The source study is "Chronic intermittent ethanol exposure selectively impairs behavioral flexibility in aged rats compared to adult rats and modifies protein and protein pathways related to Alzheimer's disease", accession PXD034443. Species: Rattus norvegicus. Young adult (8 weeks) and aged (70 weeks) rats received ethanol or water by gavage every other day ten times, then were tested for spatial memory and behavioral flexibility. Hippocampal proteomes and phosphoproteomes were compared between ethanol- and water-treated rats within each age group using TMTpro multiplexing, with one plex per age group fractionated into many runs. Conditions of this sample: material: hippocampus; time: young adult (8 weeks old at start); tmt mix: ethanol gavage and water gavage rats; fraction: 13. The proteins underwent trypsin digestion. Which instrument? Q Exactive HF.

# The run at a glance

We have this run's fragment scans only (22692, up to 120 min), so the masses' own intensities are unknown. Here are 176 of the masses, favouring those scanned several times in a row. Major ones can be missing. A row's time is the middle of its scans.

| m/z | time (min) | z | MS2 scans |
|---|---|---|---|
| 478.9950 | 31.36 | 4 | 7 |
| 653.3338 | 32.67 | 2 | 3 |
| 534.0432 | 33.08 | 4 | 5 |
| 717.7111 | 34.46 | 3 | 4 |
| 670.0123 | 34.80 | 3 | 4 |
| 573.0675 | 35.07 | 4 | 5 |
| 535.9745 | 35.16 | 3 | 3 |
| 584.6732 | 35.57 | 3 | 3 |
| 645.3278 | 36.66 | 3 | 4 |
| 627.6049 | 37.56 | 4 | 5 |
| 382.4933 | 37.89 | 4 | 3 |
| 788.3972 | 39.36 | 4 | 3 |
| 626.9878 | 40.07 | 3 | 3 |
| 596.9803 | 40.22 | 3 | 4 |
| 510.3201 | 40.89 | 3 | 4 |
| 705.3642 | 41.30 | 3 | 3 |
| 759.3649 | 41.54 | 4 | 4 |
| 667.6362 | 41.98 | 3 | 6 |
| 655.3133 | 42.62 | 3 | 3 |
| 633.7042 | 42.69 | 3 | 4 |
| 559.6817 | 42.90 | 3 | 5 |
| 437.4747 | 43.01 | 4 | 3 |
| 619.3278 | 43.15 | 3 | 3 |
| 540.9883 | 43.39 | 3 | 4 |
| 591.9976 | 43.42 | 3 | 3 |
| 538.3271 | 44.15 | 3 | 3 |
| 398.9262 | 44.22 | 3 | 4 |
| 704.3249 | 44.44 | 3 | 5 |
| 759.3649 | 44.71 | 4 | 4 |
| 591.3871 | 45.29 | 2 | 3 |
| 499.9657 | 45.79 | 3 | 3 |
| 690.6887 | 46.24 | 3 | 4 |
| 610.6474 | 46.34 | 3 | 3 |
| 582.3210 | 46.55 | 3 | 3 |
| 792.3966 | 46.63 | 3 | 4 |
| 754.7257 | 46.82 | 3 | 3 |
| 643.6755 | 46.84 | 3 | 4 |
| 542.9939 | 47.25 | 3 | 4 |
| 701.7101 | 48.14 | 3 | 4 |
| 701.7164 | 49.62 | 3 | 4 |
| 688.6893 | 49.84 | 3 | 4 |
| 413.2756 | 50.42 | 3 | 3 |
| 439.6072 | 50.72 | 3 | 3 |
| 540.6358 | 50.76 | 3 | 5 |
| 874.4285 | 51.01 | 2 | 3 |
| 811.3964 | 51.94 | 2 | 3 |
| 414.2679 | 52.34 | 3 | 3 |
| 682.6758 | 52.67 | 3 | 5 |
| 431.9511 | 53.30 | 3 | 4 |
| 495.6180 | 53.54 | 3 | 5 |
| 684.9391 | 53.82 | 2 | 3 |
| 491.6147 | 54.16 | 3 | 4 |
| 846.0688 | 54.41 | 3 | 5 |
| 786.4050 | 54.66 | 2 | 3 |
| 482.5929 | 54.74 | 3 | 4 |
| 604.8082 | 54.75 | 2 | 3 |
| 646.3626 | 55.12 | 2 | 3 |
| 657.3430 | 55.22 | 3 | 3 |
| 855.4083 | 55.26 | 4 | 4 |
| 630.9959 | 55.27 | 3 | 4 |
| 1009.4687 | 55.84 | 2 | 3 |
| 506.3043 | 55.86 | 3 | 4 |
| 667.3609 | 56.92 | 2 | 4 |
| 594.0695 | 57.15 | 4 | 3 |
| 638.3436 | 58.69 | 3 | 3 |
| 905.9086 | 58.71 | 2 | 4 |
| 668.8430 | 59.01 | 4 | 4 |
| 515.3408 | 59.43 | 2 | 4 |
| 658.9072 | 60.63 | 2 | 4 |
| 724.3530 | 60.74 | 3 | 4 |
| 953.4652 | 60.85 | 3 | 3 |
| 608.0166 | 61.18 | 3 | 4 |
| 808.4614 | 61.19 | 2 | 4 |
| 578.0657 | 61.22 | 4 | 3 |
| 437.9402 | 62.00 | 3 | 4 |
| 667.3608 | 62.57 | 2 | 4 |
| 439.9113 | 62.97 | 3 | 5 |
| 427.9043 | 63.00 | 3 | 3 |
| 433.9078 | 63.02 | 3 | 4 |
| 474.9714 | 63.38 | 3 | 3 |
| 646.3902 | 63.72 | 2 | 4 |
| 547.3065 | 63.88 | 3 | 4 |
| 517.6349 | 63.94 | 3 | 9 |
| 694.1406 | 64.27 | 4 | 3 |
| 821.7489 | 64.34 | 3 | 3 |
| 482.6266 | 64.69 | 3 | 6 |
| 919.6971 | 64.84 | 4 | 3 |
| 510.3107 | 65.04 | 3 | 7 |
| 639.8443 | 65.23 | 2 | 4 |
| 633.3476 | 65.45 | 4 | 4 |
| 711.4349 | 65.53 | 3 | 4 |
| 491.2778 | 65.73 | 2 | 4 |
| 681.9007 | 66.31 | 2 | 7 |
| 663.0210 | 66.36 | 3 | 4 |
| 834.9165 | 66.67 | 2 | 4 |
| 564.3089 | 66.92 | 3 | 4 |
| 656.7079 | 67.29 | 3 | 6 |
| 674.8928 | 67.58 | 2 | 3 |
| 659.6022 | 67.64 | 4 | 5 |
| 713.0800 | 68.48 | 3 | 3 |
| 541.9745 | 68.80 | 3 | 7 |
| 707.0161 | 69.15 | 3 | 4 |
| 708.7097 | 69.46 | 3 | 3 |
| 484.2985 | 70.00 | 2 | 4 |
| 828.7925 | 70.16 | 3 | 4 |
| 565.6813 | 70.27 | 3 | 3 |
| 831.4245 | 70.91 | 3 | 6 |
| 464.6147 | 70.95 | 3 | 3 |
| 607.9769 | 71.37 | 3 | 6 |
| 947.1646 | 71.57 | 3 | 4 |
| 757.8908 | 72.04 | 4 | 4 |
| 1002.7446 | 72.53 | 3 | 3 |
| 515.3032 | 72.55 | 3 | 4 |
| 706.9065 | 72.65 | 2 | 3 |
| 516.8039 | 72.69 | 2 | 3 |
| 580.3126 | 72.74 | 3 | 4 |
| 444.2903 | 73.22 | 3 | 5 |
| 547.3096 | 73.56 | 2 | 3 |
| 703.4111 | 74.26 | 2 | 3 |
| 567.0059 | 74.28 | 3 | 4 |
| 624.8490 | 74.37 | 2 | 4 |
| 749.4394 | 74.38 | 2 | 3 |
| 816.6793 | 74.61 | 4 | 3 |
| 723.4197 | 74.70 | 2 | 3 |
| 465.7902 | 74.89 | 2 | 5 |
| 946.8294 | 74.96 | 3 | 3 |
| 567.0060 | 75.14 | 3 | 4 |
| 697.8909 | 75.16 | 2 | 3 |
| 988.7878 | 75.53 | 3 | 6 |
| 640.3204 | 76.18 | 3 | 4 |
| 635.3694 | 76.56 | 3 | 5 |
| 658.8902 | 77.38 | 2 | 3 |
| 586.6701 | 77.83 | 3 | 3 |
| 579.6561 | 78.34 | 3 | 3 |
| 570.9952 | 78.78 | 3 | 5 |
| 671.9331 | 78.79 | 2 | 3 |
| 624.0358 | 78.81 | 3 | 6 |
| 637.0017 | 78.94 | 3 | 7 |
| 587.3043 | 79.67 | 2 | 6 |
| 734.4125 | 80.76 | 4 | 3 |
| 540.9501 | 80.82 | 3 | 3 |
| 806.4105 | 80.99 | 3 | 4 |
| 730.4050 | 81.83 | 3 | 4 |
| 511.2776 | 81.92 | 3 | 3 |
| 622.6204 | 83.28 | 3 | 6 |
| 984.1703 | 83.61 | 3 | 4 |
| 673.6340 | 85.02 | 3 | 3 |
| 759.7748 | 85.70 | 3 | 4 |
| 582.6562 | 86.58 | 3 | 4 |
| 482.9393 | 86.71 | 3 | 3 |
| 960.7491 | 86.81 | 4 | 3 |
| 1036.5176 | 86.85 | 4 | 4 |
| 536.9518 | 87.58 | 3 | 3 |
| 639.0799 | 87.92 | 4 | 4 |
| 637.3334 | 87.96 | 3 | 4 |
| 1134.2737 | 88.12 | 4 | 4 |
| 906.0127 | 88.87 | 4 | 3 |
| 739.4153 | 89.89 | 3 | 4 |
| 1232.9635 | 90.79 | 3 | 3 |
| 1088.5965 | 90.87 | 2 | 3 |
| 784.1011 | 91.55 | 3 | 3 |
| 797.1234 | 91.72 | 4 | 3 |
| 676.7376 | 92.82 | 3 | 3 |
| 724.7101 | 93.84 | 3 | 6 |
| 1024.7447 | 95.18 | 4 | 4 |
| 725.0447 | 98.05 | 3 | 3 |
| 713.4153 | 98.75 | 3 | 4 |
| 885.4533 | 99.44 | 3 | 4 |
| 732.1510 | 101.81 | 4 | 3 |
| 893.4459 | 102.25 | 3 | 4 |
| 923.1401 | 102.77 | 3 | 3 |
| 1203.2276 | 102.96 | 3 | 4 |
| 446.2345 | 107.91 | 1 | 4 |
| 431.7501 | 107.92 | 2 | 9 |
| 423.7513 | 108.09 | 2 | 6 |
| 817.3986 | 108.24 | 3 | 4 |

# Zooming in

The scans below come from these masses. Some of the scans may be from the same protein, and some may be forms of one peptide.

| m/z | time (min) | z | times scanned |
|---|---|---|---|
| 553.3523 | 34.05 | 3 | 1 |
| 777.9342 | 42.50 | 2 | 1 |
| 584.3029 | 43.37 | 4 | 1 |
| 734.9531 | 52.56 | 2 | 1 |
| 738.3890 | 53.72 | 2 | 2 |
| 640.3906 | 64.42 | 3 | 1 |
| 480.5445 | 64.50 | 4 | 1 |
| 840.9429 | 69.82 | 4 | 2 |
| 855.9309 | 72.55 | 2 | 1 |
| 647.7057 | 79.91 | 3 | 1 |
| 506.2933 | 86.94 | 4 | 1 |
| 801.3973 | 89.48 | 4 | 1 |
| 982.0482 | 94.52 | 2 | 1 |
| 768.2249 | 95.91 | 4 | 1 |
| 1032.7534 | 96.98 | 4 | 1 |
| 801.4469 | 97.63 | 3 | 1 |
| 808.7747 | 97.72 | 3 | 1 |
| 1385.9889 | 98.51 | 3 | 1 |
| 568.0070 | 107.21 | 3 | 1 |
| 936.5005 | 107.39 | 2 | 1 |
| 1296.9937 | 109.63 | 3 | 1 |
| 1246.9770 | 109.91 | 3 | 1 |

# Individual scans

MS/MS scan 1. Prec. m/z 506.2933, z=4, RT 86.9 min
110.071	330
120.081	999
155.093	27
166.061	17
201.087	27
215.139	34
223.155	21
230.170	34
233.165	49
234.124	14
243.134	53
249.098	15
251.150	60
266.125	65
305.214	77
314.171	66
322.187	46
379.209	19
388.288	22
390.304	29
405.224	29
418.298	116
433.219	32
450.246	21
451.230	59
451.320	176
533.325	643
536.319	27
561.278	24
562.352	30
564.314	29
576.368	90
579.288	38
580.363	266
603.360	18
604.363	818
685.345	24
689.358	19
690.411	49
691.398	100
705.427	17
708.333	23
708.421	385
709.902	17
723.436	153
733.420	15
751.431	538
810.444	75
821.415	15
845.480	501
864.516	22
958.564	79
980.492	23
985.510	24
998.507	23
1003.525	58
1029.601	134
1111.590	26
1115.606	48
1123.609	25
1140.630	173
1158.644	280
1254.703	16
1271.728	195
Candidate: (tmtpro)-LDAFIEALHQEK(tmtpro)
How sure: very strong
Source protein: Dynamin-like GTPase OPA1, mitochondrial (Opa1, Q2TA68)
What each peak is: imm H 110.07; imm F 120.08; internal EA 201.09; internal IE-CO 215.14; internal LH-CO 223.16; internal IE 243.13; internal LH 251.15; internal HQ 266.13; tag ion 305.21; internal IEA 314.17; internal ALH 322.19; internal LHQ 379.21; a1 390.30; b1 418.30; internal ALHQ 450.25; internal EALH 451.23; y1 451.32; b2 533.33; y2-H2O 562.35; a3 576.37; y2 580.36; b3 604.36; y3-H2O 690.41; y3-NH3 691.40; y3 708.42; y9++ 709.90; a4 723.44; b4-H2O 733.42; b4 751.43; y4 845.48; b5 864.52; y5 958.56; y6 1029.60; y7-H2O 1140.63; y7 1158.64; y8-NH3 1254.70; y8 1271.73

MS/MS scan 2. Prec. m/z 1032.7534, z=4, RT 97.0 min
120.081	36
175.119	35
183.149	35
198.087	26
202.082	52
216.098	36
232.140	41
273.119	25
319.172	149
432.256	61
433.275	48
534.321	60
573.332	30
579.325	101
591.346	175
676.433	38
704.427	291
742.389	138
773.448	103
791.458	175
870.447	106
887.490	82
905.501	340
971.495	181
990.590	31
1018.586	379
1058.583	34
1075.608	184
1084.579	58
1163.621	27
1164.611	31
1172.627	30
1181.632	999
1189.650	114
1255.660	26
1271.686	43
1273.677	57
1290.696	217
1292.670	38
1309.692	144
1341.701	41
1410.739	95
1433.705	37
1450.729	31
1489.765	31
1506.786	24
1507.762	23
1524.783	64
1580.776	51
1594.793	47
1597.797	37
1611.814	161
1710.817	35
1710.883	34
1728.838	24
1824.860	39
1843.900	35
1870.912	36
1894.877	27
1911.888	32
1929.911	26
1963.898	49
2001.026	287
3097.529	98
Candidate: (tmtpro)-GATGLSNLGNTC(cam)FMNSSIQC(cam)VSNTQPLTQYFISGR
How sure: very strong
Source protein: ubiquitinyl hydrolase 1 (Usp32, A0ABK0LXJ2)
What each peak is: imm F 120.08; y1 175.12; internal NT-H2O 198.09; internal SN 202.08; internal NT 216.10; y2 232.14; internal GNT 273.12; y3 319.17; y4 432.26; b2 433.28; b3 534.32; b4-H2O 573.33; y5 579.33; b4 591.35; a5 676.43; b5 704.43; y6 742.39; b6-H2O 773.45; b6 791.46; y7 870.45; b7-H2O 887.49; b7 905.50; y8 971.50; a8 990.59; b8 1018.59; b9-NH3 1058.58; b9 1075.61; y9 1084.58; y10-H2O 1163.62; y10-NH3 1164.61; b10-NH3 1172.63; y10 1181.63; b10 1189.65; b11-NH3 1273.68; b11 1290.70; y11-NH3 1292.67; y11 1309.69; y12 1410.74; b12-NH3 1433.71; b12 1450.73; y13-NH3 1507.76; y13 1524.78; b13-NH3 1580.78; y14-NH3 1594.79; b13 1597.80; y14 1611.81; b14-H2O 1710.82; y15 1710.88; b14 1728.84; b15-H2O 1824.86; y16 1870.91; b16-H2O 1911.89; b16 1929.91

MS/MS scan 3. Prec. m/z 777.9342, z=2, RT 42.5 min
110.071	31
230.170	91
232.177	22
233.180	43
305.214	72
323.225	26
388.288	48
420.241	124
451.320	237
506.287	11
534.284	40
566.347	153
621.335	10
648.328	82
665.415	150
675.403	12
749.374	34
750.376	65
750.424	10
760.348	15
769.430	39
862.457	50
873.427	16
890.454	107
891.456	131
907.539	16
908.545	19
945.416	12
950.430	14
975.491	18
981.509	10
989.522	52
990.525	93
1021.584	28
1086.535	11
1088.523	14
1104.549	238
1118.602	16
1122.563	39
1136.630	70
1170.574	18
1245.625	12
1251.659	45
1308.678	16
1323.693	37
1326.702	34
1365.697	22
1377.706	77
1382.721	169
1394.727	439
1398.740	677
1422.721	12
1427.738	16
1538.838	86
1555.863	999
Candidate: (tmtpro)-DNNEIVDK(tmtpro)
How sure: very strong
Source protein: Active breakpoint cluster region-related protein (Abr, A0A0G2JTR4)
What each peak is: tag ion 305.21; b1 420.24; y1 451.32; a2 506.29; b2 534.28; y2 566.35; b3 648.33; y3 665.42; b4-NH3 760.35; a5 862.46; b5-NH3 873.43; b5 890.45; y5 907.54; b6 989.52; y6 1021.58; b7-H2O 1086.54; b7 1104.55; y7-NH3 1118.60

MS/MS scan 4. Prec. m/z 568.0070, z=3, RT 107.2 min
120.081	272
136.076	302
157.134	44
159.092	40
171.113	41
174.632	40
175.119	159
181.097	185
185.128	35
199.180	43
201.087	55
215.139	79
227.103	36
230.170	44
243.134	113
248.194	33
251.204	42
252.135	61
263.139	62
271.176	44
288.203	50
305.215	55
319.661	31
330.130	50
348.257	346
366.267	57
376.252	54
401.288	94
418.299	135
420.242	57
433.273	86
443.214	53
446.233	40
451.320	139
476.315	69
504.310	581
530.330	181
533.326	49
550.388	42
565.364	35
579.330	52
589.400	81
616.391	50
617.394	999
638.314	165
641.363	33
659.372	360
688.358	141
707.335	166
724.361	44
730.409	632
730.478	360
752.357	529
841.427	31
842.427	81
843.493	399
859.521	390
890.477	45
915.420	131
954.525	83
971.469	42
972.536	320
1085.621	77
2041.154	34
Candidate: (tmtpro)-AGALLELAEELLR
How sure: very strong
Source protein: T-complex protein 1 subunit theta (Cct8, D4ACB8)
What each peak is: internal AL-CO 157.13; y1 175.12; internal AL 185.13; internal AE 201.09; internal LE-CO 215.14; internal LE 243.13; y2-NH3 271.18; y2 288.20; tag ion 305.22; internal AEE 330.13; a1 348.26; b1 376.25; y3 401.29; b2 433.27; internal ELAE 443.21; a3 476.32; b3 504.31; y4 530.33; a4 589.40; b4 617.39; y5-H2O 641.36; y5 659.37; y6 730.41; b5 730.48; y7 843.49; b6 859.52; y8-H2O 954.53; y8 972.54; y9 1085.62

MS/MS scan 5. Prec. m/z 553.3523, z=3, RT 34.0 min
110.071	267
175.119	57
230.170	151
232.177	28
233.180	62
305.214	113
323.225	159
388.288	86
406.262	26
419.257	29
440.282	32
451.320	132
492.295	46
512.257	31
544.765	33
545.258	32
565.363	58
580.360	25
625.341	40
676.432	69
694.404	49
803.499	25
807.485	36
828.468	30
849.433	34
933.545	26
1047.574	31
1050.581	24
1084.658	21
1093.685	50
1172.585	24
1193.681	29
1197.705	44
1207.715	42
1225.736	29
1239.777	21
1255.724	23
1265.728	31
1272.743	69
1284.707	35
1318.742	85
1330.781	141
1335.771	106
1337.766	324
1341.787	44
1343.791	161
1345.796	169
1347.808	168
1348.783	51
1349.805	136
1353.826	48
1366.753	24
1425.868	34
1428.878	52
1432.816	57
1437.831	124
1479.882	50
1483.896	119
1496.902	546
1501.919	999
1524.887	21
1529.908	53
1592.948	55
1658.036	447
Candidate: (tmtpro)-NK(tmtpro)LSS(-h2o)SK(tmtpro)
How sure: very weak
Next best: (tmtpro)-NK(tmtpro)LSSS(-h2o)K(tmtpro) [very weak]; (tmtpro)-NK(tmtpro)LS(-h2o)SSK(tmtpro) [very weak]
Too few site-determining ions to place the modification firmly.
Source protein: ubiquitinyl hydrolase 1 (Usp32, A0ABK0LXJ2), if the peptide is right
What each peak is (first sequence): tag ion 305.21; b1 419.26; y1 451.32; y4 694.40; y5 807.49; b6 1207.72; y6 1239.78; p 1658.04

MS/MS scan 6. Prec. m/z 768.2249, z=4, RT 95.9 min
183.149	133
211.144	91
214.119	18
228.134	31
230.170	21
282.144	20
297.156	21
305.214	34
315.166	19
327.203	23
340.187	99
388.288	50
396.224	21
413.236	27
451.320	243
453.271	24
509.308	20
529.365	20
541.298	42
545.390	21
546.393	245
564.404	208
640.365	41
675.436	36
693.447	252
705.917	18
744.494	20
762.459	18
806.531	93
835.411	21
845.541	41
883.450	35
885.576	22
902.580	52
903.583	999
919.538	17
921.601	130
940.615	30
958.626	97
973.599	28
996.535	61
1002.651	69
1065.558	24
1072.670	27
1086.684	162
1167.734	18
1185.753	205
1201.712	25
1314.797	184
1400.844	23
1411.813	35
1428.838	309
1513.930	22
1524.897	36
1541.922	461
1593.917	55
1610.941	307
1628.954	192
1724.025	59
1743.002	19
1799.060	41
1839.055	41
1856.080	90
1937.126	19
Candidate: IK(tmtpro)PTTLQVENISIGGVLVPLELK(tmtpro)
How sure: very strong
Source protein: CB1 cannabinoid receptor-interacting protein 1 (Cnrip1, Q5M7A7)
What each peak is: internal PL-CO 183.15; internal PL 211.14; internal GGV 214.12; internal QV 228.13; internal NIS-H2O 297.16; tag ion 305.21; internal NIS 315.17; internal IGGV 327.20; internal PLE 340.19; y1 451.32; internal PLEL 453.27; b2-NH3 529.37; internal PTTLQ 541.30; b2 546.39; y2 564.40; internal PTTLQV 640.37; y3-H2O 675.44; y3 693.45; b10-H2O++ 705.92; b4 744.49; b11-H2O++ 762.46; y4 806.53; b5 845.54; y5-H2O 885.58; y5 903.58; b15-H2O++ 919.54; b6-H2O 940.62; b6 958.63; y6 1002.65; b7 1086.68; b8-H2O 1167.73; b8 1185.75; b9 1314.80; a10 1400.84; b10-NH3 1411.81; b10 1428.84; a11 1513.93; b11-NH3 1524.90; b11 1541.92; b12-H2O 1610.94; b12 1628.95; b13-H2O 1724.03; b14 1799.06; b15-NH3 1839.06; b15 1856.08; b16-H2O 1937.13

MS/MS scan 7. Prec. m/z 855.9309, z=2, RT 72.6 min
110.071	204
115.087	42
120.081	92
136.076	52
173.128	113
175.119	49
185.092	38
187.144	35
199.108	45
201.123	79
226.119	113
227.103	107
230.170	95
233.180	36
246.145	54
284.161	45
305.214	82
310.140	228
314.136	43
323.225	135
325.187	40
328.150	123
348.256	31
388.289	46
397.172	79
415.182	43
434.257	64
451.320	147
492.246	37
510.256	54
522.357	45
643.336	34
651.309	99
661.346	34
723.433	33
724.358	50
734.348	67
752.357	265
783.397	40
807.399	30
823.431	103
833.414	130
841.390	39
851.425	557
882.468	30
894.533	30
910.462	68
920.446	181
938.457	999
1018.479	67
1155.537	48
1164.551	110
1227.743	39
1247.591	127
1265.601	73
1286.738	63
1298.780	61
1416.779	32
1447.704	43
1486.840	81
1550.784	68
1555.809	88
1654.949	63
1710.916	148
Candidate: (tmtpro)-EGC(cam)TVSPETISLN
How sure: very strong
Source protein: Dynamin-like GTPase OPA1, mitochondrial (Opa1, Q2TA68)
What each peak is: internal TV-CO 173.13; internal SP 185.09; internal PE-CO 199.11; internal TV 201.12; internal PE 227.10; y2 246.15; internal VSP 284.16; tag ion 305.21; internal PET-H2O 310.14; internal SPE 314.14; internal PET 328.15; internal SPET 415.18; b1 434.26; b3 651.31; a4 724.36; b4-H2O 734.35; b4 752.36; a5 823.43; b5-H2O 833.41; b5 851.43; a6 910.46; b6-H2O 920.45; b6 938.46; b8 1164.55; b9-H2O 1247.59; b9 1265.60; b11-H2O 1447.70

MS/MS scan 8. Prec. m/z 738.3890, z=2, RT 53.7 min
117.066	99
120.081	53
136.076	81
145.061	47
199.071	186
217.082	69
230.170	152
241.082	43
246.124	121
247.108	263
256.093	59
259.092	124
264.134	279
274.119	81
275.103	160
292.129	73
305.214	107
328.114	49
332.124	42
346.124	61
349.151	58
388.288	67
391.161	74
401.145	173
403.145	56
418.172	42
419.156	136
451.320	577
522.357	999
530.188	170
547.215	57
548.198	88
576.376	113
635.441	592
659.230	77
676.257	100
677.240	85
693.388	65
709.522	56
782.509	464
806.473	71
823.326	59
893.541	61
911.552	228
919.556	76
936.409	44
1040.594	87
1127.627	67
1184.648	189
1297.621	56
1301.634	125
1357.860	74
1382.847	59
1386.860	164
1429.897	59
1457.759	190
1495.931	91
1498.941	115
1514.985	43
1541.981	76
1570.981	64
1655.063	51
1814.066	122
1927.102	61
Candidate: QYGSEEFLAK(tmtpro)
How sure: very strong
Source protein: T-complex protein 1 subunit theta (Cct8, D4ACB8)
What each peak is: internal GS-CO 117.07; imm F 120.08; imm Y 136.08; internal GS 145.06; internal SE-H2O 199.07; internal SE 217.08; internal EE-H2O 241.08; internal EE 259.09; a2 264.13; b2-H2O 274.12; b2-NH3 275.10; b2 292.13; tag ion 305.21; internal SEE-H2O 328.11; b3-NH3 332.12; internal SEE 346.12; b3 349.15; internal GSEE 403.15; b4-H2O 418.17; b4-NH3 419.16; y1 451.32; y2 522.36; b5-H2O 547.22; b5-NH3 548.20; y3 635.44; b6-H2O 676.26; b6-NH3 677.24; y4 782.51; b7-H2O 823.33; y5-H2O 893.54; y5 911.55; b8-H2O 936.41; y6 1040.59; y7 1127.63; y8 1184.65

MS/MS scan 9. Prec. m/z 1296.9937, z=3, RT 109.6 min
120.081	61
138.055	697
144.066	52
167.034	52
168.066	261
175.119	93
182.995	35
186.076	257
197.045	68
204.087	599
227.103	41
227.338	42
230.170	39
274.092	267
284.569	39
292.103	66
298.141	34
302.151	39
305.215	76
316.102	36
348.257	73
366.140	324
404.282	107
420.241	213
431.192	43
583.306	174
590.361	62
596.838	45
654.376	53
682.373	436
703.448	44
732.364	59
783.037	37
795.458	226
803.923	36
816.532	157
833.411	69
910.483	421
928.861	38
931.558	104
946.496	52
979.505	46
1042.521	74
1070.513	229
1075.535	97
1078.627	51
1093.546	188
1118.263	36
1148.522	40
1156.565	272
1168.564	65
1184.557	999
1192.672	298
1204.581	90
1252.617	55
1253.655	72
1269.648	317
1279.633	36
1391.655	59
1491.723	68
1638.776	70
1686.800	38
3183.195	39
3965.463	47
Candidate: (tmtpro)-VWLIDFNPFGEVTDSLLFTWEELTSENNLR
How sure: very strong
Source protein: Translation initiation factor eIF2 assembly protein (Cdc123, Q62834)
What each peak is: imm F 120.08; y1 175.12; tag ion 305.22; b1 404.28; b2 590.36; b3 703.45; y6 732.36; b4 816.53; y7 833.41; b5 931.56; y8 946.50; y9 1075.54; b6 1078.63; b7 1192.67; y10 1204.58; y13 1638.78

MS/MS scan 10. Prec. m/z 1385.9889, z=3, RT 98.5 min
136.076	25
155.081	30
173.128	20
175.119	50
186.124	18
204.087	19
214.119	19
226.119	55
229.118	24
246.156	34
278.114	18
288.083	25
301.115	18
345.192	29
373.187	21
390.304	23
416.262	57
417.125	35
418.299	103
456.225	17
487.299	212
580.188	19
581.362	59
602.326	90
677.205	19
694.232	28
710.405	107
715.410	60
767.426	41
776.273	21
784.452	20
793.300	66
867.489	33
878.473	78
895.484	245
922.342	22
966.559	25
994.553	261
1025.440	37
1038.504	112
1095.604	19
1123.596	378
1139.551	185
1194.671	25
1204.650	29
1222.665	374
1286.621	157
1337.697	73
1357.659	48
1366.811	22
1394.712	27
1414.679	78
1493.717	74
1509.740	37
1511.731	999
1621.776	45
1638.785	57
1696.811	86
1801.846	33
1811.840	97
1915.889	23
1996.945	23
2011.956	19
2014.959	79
Candidate: (tmtpro)-IYEGQVEVN(deam)GDEYNVESIDGQPGAFTC(cam)YLDAGLAR at M+1
How sure: strong
Source protein: Large ribosomal subunit protein uL18 (Rpl5, P09895)
What each peak is: imm Y 136.08; internal PG 155.08; y1 175.12; internal NV-CO 186.12; internal NV 214.12; internal QP 226.12; internal VE 229.12; y2 246.16; internal YN 278.11; internal N(deam)GD 288.08; internal DGQ 301.12; internal PGAF 373.19; a1 390.30; y4 416.26; internal N(deam)GDE 417.13; b1 418.30; y5 487.30; b2 581.36; y6 602.33; b3 710.41; y7 715.41; b4 767.43; a5 867.49; y8 878.47; b5 895.48; a6 966.56; b6 994.55; y9 1038.50; a7 1095.60; b7 1123.60; y10 1139.55; a8 1194.67; b8-H2O 1204.65; b8 1222.67; y11 1286.62; b9 1337.70; y12 1357.66; b10 1394.71; y13 1414.68; y14-H2O 1493.72; b11 1509.74; y14 1511.73; b12 1638.79; y16 1696.81; b13 1801.85; y17 1811.84; b14 1915.89; b15-H2O 1996.95; y19 2011.96; b15 2014.96

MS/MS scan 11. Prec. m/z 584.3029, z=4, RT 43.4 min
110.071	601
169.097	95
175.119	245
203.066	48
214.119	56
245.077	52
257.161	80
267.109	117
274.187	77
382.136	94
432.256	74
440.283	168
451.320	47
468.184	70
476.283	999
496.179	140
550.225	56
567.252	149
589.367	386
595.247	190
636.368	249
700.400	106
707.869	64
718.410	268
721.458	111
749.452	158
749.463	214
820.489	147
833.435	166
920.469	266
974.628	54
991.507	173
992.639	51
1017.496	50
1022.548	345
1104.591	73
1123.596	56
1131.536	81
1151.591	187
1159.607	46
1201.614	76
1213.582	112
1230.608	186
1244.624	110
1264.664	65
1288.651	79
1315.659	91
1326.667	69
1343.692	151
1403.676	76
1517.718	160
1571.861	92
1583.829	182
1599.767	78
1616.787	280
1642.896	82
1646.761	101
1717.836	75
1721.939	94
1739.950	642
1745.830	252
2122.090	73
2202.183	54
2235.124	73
Candidate: (tmtpro)-VNDEHPAYLASDEITTVR
How sure: very strong
Source protein: Dynamin-like GTPase OPA1, mitochondrial (Opa1, Q2TA68)
What each peak is: imm H 110.07; internal PA 169.10; y1 175.12; internal SD 203.07; internal DE 245.08; y2-NH3 257.16; internal EH 267.11; y2 274.19; internal DEH 382.14; y4 476.28; internal NDEH 496.18; y5 589.37; y6-H2O 700.40; b10++ 707.87; y6 718.41; y7 833.44; y8 920.47; y9 991.51; y10 1104.59; b8-NH3 1213.58; b8 1230.61; b9-NH3 1326.67; b9 1343.69; b12-NH3 1599.77; b12 1616.79; a13 1717.84; b13 1745.83

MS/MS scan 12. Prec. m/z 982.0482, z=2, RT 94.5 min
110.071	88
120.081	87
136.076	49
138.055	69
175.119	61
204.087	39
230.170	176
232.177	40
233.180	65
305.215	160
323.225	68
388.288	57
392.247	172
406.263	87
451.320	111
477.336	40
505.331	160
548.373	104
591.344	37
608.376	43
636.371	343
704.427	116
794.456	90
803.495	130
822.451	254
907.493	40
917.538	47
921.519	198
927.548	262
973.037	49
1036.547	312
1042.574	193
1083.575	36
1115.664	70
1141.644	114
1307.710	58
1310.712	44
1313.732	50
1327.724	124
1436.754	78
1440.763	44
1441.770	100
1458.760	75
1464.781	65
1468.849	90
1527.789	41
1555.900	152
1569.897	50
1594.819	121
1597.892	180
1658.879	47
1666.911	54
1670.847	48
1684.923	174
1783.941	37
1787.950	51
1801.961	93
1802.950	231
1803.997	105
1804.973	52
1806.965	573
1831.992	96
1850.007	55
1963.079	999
Candidate: (tmtpro)-SLMWVN(deam)K(tmtpro)ESFL
How sure: very strong
Source protein: CB1 cannabinoid receptor-interacting protein 1 (Cnrip1, Q5M7A7)
What each peak is: imm F 120.08; tag ion 305.22; b1 392.25; a2 477.34; b2 505.33; a3 608.38; b3 636.37; a4 794.46; b4 822.45; b10-H2O++ 907.49; b5 921.52; y5 927.55; p-H2O++ 973.04; b6 1036.55; y6 1042.57; y7 1141.64; y8 1327.72; y9-H2O 1440.76; y9 1458.76; b7 1468.85; a8 1569.90; b8 1597.89; b9-H2O 1666.91; b9 1684.92; a10 1804.00; b10 1831.99; p 1963.08

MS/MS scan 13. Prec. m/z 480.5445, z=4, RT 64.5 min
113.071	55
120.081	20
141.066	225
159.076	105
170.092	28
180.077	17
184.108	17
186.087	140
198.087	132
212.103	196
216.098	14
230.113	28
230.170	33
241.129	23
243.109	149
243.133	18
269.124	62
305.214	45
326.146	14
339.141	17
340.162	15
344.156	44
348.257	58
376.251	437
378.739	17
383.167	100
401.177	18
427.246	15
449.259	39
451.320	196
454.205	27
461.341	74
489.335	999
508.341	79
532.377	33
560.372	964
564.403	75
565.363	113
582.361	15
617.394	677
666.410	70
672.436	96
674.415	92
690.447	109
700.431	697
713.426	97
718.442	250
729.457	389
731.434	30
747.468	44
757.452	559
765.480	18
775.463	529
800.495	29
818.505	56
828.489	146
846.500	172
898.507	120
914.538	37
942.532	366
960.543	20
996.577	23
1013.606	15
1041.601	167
Candidate: unidentified

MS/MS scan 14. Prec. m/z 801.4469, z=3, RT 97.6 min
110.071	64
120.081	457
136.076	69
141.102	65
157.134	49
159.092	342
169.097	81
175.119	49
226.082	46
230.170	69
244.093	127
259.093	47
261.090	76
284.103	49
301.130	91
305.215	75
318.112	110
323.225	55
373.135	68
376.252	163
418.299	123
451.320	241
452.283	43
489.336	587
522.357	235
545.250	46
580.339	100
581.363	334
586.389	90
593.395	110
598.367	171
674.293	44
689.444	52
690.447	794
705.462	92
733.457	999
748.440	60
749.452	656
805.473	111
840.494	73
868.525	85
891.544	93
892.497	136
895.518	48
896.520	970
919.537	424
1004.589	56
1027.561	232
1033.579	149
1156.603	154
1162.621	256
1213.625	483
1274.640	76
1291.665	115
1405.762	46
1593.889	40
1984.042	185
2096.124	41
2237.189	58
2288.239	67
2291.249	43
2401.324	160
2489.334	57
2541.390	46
Candidate: (tmtpro)-LYPAFMEGIALSDPAAK(tmtpro)
How sure: very strong
Source protein: Active breakpoint cluster region-related protein (Abr, A0A0G2JTR4)
What each peak is: imm F 120.08; imm Y 136.08; internal PA-CO 141.10; internal PA 169.10; internal ME 261.09; tag ion 305.22; internal MEG 318.11; b1 418.30; y1 451.32; y2 522.36; b2 581.36; y3 593.40; y4 690.45; b4 749.45; y5 805.47; a5 868.53; y6 892.50; b5 896.52; b6 1027.56; b7 1156.60; b8 1213.63

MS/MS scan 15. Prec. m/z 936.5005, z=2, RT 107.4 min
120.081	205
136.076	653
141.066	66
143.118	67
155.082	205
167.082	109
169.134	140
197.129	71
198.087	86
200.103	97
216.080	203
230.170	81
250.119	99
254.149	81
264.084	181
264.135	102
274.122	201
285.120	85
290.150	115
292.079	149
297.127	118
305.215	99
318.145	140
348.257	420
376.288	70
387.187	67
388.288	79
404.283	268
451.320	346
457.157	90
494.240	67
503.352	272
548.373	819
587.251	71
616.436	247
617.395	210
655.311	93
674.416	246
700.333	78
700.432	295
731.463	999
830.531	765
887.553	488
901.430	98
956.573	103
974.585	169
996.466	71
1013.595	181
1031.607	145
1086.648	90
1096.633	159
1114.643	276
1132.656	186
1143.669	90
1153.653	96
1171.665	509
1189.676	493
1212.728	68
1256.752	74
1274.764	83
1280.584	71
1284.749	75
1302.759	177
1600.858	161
Candidate: (tmtpro)-VVLDVGSGTGILC(cam)MF
How sure: very strong
Source protein: Protein arginine N-methyltransferase 1 (Prmt1, Q63009)
What each peak is: imm F 120.08; internal C(cam)M-CO 264.08; internal LC(cam) 274.12; internal C(cam)M 292.08; y2 297.13; tag ion 305.22; a1 376.29; b1 404.28; y3 457.16; b2 503.35; b3 616.44; b4 731.46; b5 830.53; b6 887.55; b7-H2O 956.57; b7 974.59; b8-H2O 1013.60; b8 1031.61; b9-H2O 1114.64; b9 1132.66; b10-H2O 1171.67; b10 1189.68; a11 1274.76; b11-H2O 1284.75; b11 1302.76

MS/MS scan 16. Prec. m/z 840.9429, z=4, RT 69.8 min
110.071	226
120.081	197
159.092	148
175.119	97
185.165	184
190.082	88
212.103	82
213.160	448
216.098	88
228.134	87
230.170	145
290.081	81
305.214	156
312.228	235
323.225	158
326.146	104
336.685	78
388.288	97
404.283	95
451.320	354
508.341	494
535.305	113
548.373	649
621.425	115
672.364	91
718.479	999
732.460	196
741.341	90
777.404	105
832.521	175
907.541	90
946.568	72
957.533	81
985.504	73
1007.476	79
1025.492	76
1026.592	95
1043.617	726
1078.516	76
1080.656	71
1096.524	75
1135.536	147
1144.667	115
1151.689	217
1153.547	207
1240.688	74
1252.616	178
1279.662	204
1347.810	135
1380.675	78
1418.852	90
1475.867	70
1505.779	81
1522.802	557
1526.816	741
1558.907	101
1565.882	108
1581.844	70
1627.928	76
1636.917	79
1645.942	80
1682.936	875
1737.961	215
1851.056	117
Candidate: no peptide assigned

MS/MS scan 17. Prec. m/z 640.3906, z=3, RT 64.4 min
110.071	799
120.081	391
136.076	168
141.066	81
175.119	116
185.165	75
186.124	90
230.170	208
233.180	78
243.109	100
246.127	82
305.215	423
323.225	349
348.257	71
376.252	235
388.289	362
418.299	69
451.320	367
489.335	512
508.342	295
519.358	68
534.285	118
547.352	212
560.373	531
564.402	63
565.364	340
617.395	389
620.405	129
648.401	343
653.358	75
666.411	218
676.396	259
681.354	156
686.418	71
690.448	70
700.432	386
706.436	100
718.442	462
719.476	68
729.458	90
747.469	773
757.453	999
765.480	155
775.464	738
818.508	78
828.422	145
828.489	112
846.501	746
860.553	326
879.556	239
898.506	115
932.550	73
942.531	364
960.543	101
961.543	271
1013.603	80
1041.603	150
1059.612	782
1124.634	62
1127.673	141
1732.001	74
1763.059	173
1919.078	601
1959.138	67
Candidate: unassigned

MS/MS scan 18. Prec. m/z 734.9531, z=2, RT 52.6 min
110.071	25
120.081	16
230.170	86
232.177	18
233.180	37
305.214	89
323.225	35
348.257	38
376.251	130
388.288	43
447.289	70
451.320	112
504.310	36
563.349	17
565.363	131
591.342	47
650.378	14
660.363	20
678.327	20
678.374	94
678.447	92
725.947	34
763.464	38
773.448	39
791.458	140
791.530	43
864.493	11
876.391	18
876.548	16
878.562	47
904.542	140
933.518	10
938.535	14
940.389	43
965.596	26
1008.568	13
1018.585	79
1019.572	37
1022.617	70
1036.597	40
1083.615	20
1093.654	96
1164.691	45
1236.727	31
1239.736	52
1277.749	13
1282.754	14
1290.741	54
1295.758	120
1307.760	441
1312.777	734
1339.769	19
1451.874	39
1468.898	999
Candidate: (tmtpro)-AAGSSLLNK(tmtpro)
How sure: very strong
Source protein: O-phosphoseryl-tRNA(Sec) selenium transferase (Sepsecs, A6IJH3)
What each peak is: tag ion 305.21; a1 348.26; b1 376.25; b2 447.29; y1 451.32; b3 504.31; a4 563.35; y2 565.36; b4 591.34; a5 650.38; b5-H2O 660.36; b5 678.37; y3 678.45; p-H2O++ 725.95; a6 763.46; b6-H2O 773.45; b6 791.46; y4 791.53; a7 876.55; y5 878.56; b7 904.54; y6 965.60; b8 1018.59; y7 1022.62; y8 1093.65; p 1468.90

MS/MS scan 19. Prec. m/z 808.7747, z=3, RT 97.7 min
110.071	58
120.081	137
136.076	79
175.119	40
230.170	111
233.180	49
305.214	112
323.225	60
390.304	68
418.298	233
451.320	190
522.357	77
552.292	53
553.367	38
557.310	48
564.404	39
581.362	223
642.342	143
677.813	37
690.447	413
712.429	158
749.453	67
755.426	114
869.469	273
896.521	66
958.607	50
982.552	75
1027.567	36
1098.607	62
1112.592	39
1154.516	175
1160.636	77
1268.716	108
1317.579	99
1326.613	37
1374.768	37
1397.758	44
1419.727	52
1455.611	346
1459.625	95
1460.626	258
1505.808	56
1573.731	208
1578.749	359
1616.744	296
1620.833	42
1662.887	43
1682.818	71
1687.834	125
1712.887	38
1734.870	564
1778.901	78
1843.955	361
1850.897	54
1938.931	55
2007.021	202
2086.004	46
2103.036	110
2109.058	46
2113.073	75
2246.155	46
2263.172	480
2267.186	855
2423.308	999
Relative to scan 14, this peptide measures about 21.98 Da heavier. Recurring here: that scan's b1, b2, b4, b5, b6, y1, y2 and y4.
Candidate: (tmtpro)-LYPAFMEGIALSDPAAK(tmtpro) with a sodium ion in place of a proton (+21.982 Da) (unlocalised)
How sure: strong
Source protein: Active breakpoint cluster region-related protein (Abr, A0A0G2JTR4)
What each peak is: imm F 120.08; imm Y 136.08; tag ion 305.21; a1 390.30; b1 418.30; y1 451.32; y2 522.36; a2 553.37; b2 581.36; y4 690.45; b4 749.45; b5 896.52; b6 1027.57; y8 1098.61; y10 1268.72; b10 1397.76; b13 1734.87; y15 1843.96; y16 2007.02

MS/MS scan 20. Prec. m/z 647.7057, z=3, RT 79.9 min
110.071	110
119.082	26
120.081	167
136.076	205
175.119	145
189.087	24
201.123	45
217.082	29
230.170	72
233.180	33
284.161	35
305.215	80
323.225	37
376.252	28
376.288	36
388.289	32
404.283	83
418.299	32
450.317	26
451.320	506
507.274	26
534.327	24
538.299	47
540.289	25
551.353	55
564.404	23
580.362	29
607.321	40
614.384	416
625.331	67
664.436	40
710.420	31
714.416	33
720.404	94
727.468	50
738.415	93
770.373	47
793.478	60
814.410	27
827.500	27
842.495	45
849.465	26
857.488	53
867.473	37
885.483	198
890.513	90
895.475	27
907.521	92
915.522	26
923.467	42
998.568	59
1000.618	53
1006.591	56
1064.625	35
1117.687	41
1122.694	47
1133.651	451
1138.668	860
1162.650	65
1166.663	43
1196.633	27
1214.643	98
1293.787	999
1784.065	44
Candidate: unassigned
Some peaks fit a peptide that may have been co-isolated: (tmtpro)-VFLENVIR (2+, m/z 647.40): y1 175.12; b2 551.35; b3 664.44; b4 793.48; y7 890.51; b5 907.52; b6 1006.59

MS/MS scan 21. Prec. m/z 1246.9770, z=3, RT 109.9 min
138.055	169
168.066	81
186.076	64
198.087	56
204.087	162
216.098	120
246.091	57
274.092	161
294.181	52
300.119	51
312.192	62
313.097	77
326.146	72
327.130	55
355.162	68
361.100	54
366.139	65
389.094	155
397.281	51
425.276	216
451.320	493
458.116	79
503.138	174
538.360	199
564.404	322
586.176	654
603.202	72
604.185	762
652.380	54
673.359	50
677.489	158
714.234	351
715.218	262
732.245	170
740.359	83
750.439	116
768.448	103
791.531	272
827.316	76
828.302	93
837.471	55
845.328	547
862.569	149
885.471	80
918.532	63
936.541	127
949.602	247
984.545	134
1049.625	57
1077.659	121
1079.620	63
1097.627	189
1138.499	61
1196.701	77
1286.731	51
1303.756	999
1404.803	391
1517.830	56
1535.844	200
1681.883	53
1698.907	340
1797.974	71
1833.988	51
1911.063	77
Candidate: none found

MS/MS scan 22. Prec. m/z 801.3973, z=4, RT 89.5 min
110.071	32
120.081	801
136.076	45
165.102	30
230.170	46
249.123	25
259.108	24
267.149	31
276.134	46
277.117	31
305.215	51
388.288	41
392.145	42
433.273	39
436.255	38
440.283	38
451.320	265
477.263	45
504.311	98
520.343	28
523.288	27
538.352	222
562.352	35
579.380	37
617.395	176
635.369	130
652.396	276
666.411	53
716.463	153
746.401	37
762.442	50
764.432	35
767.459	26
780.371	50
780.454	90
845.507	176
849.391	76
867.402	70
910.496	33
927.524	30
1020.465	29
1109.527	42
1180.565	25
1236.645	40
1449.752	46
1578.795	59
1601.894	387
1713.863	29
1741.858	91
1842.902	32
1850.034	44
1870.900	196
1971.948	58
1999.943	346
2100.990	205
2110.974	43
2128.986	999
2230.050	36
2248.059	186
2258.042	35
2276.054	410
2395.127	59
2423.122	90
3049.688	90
Candidate: (tmtpro)-GN(deam)SSESIEAIREYEEEFFQNSK(tmtpro)
How sure: very strong
Source protein: Dynamin-like GTPase OPA1, mitochondrial (Opa1, Q2TA68)
What each peak is: imm F 120.08; imm Y 136.08; internal EF-CO 249.12; internal EF-H2O 259.11; internal FQ 276.13; internal EF 277.12; tag ion 305.22; y1 451.32; b2 477.26; y2-H2O 520.34; y2 538.35; y3-NH3 635.37; y3 652.40; y4-H2O 762.44; b5 780.37; y4 780.45; b6-H2O 849.39; b6 867.40; y5-NH3 910.50; y5 927.52; b8 1109.53; b9 1180.57; b11 1449.75; b12 1578.80; a13 1713.86; b13 1741.86; a14 1842.90; b14 1870.90; a15 1971.95; b15 1999.94; a16 2100.99; b16-H2O 2110.97; b16 2128.99; a17 2248.06; b17-H2O 2258.04; b17 2276.05; a18 2395.13; b18 2423.12

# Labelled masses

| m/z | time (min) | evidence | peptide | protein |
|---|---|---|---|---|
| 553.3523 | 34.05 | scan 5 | (tmtpro)-NK(tmtpro)LSS(-h2o)SK(tmtpro) (only a guess) | Usp32, if the peptide is right |
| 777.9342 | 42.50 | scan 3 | (tmtpro)-DNNEIVDK(tmtpro) | Abr |
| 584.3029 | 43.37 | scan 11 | (tmtpro)-VNDEHPAYLASDEITTVR | Opa1 |
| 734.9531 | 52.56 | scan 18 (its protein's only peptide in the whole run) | (tmtpro)-AAGSSLLNK(tmtpro) | Sepsecs (rests on one peptide) |
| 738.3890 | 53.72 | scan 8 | QYGSEEFLAK(tmtpro) | Cct8 |
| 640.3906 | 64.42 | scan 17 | unknown | - |
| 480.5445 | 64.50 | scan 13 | unknown | - |
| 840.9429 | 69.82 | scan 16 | unknown | - |
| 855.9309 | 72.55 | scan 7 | (tmtpro)-EGC(cam)TVSPETISLN | Opa1 |
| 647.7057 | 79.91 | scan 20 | unknown | - |
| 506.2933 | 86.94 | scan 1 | (tmtpro)-LDAFIEALHQEK(tmtpro) | Opa1 |
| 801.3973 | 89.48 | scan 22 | (tmtpro)-GN(deam)SSESIEAIREYEEEFFQNSK(tmtpro) | Opa1 |
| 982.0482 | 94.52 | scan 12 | (tmtpro)-SLMWVN(deam)K(tmtpro)ESFL | Cnrip1 |
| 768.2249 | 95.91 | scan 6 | IK(tmtpro)PTTLQVENISIGGVLVPLELK(tmtpro) | Cnrip1 |
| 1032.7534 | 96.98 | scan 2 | (tmtpro)-GATGLSNLGNTC(cam)FMNSSIQC(cam)VSNTQPLTQYFISGR | Usp32 |
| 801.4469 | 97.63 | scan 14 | (tmtpro)-LYPAFMEGIALSDPAAK(tmtpro) | Abr |
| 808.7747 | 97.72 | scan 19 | (tmtpro)-LYPAFMEGIALSDPAAK(tmtpro) with a sodium ion in place of a proton (+21.982 Da); the site is not settled | Abr |
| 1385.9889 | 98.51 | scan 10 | (tmtpro)-IYEGQVEVN(deam)GDEYNVESIDGQPGAFTC(cam)YLDAGLAR at M+1 | Rpl5 |
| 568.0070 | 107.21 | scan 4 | (tmtpro)-AGALLELAEELLR | Cct8 |
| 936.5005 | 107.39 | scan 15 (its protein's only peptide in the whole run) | (tmtpro)-VVLDVGSGTGILC(cam)MF | Prmt1 (rests on one peptide) |
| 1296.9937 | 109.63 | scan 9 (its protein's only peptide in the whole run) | (tmtpro)-VWLIDFNPFGEVTDSLLFTWEELTSENNLR | Cdc123 (rests on one peptide) |
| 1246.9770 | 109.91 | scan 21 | unknown | - |

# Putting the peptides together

- Scans 1, 7, 11 and 22: 4 peptides of Dynamin-like GTPase OPA1, mitochondrial (Opa1, Q2TA68). These scans cover residues 373-385, 506-527, 801-818 and 949-960 of its 960 residues.
- Scans 3, 14 and 19: 2 peptides of Active breakpoint cluster region-related protein (Abr, A0A0G2JTR4). These scans cover residues 582-589 and 737-753 of its 859 residues.
- Scans 4 and 8: 2 peptides of T-complex protein 1 subunit theta (Cct8, D4ACB8). These scans cover residues 108-120 and 172-181 of its 548 residues.
- Scans 6 and 12: 2 peptides of CB1 cannabinoid receptor-interacting protein 1 (Cnrip1, Q5M7A7). These scans cover residues 52-74 and 154-164 of its 164 residues.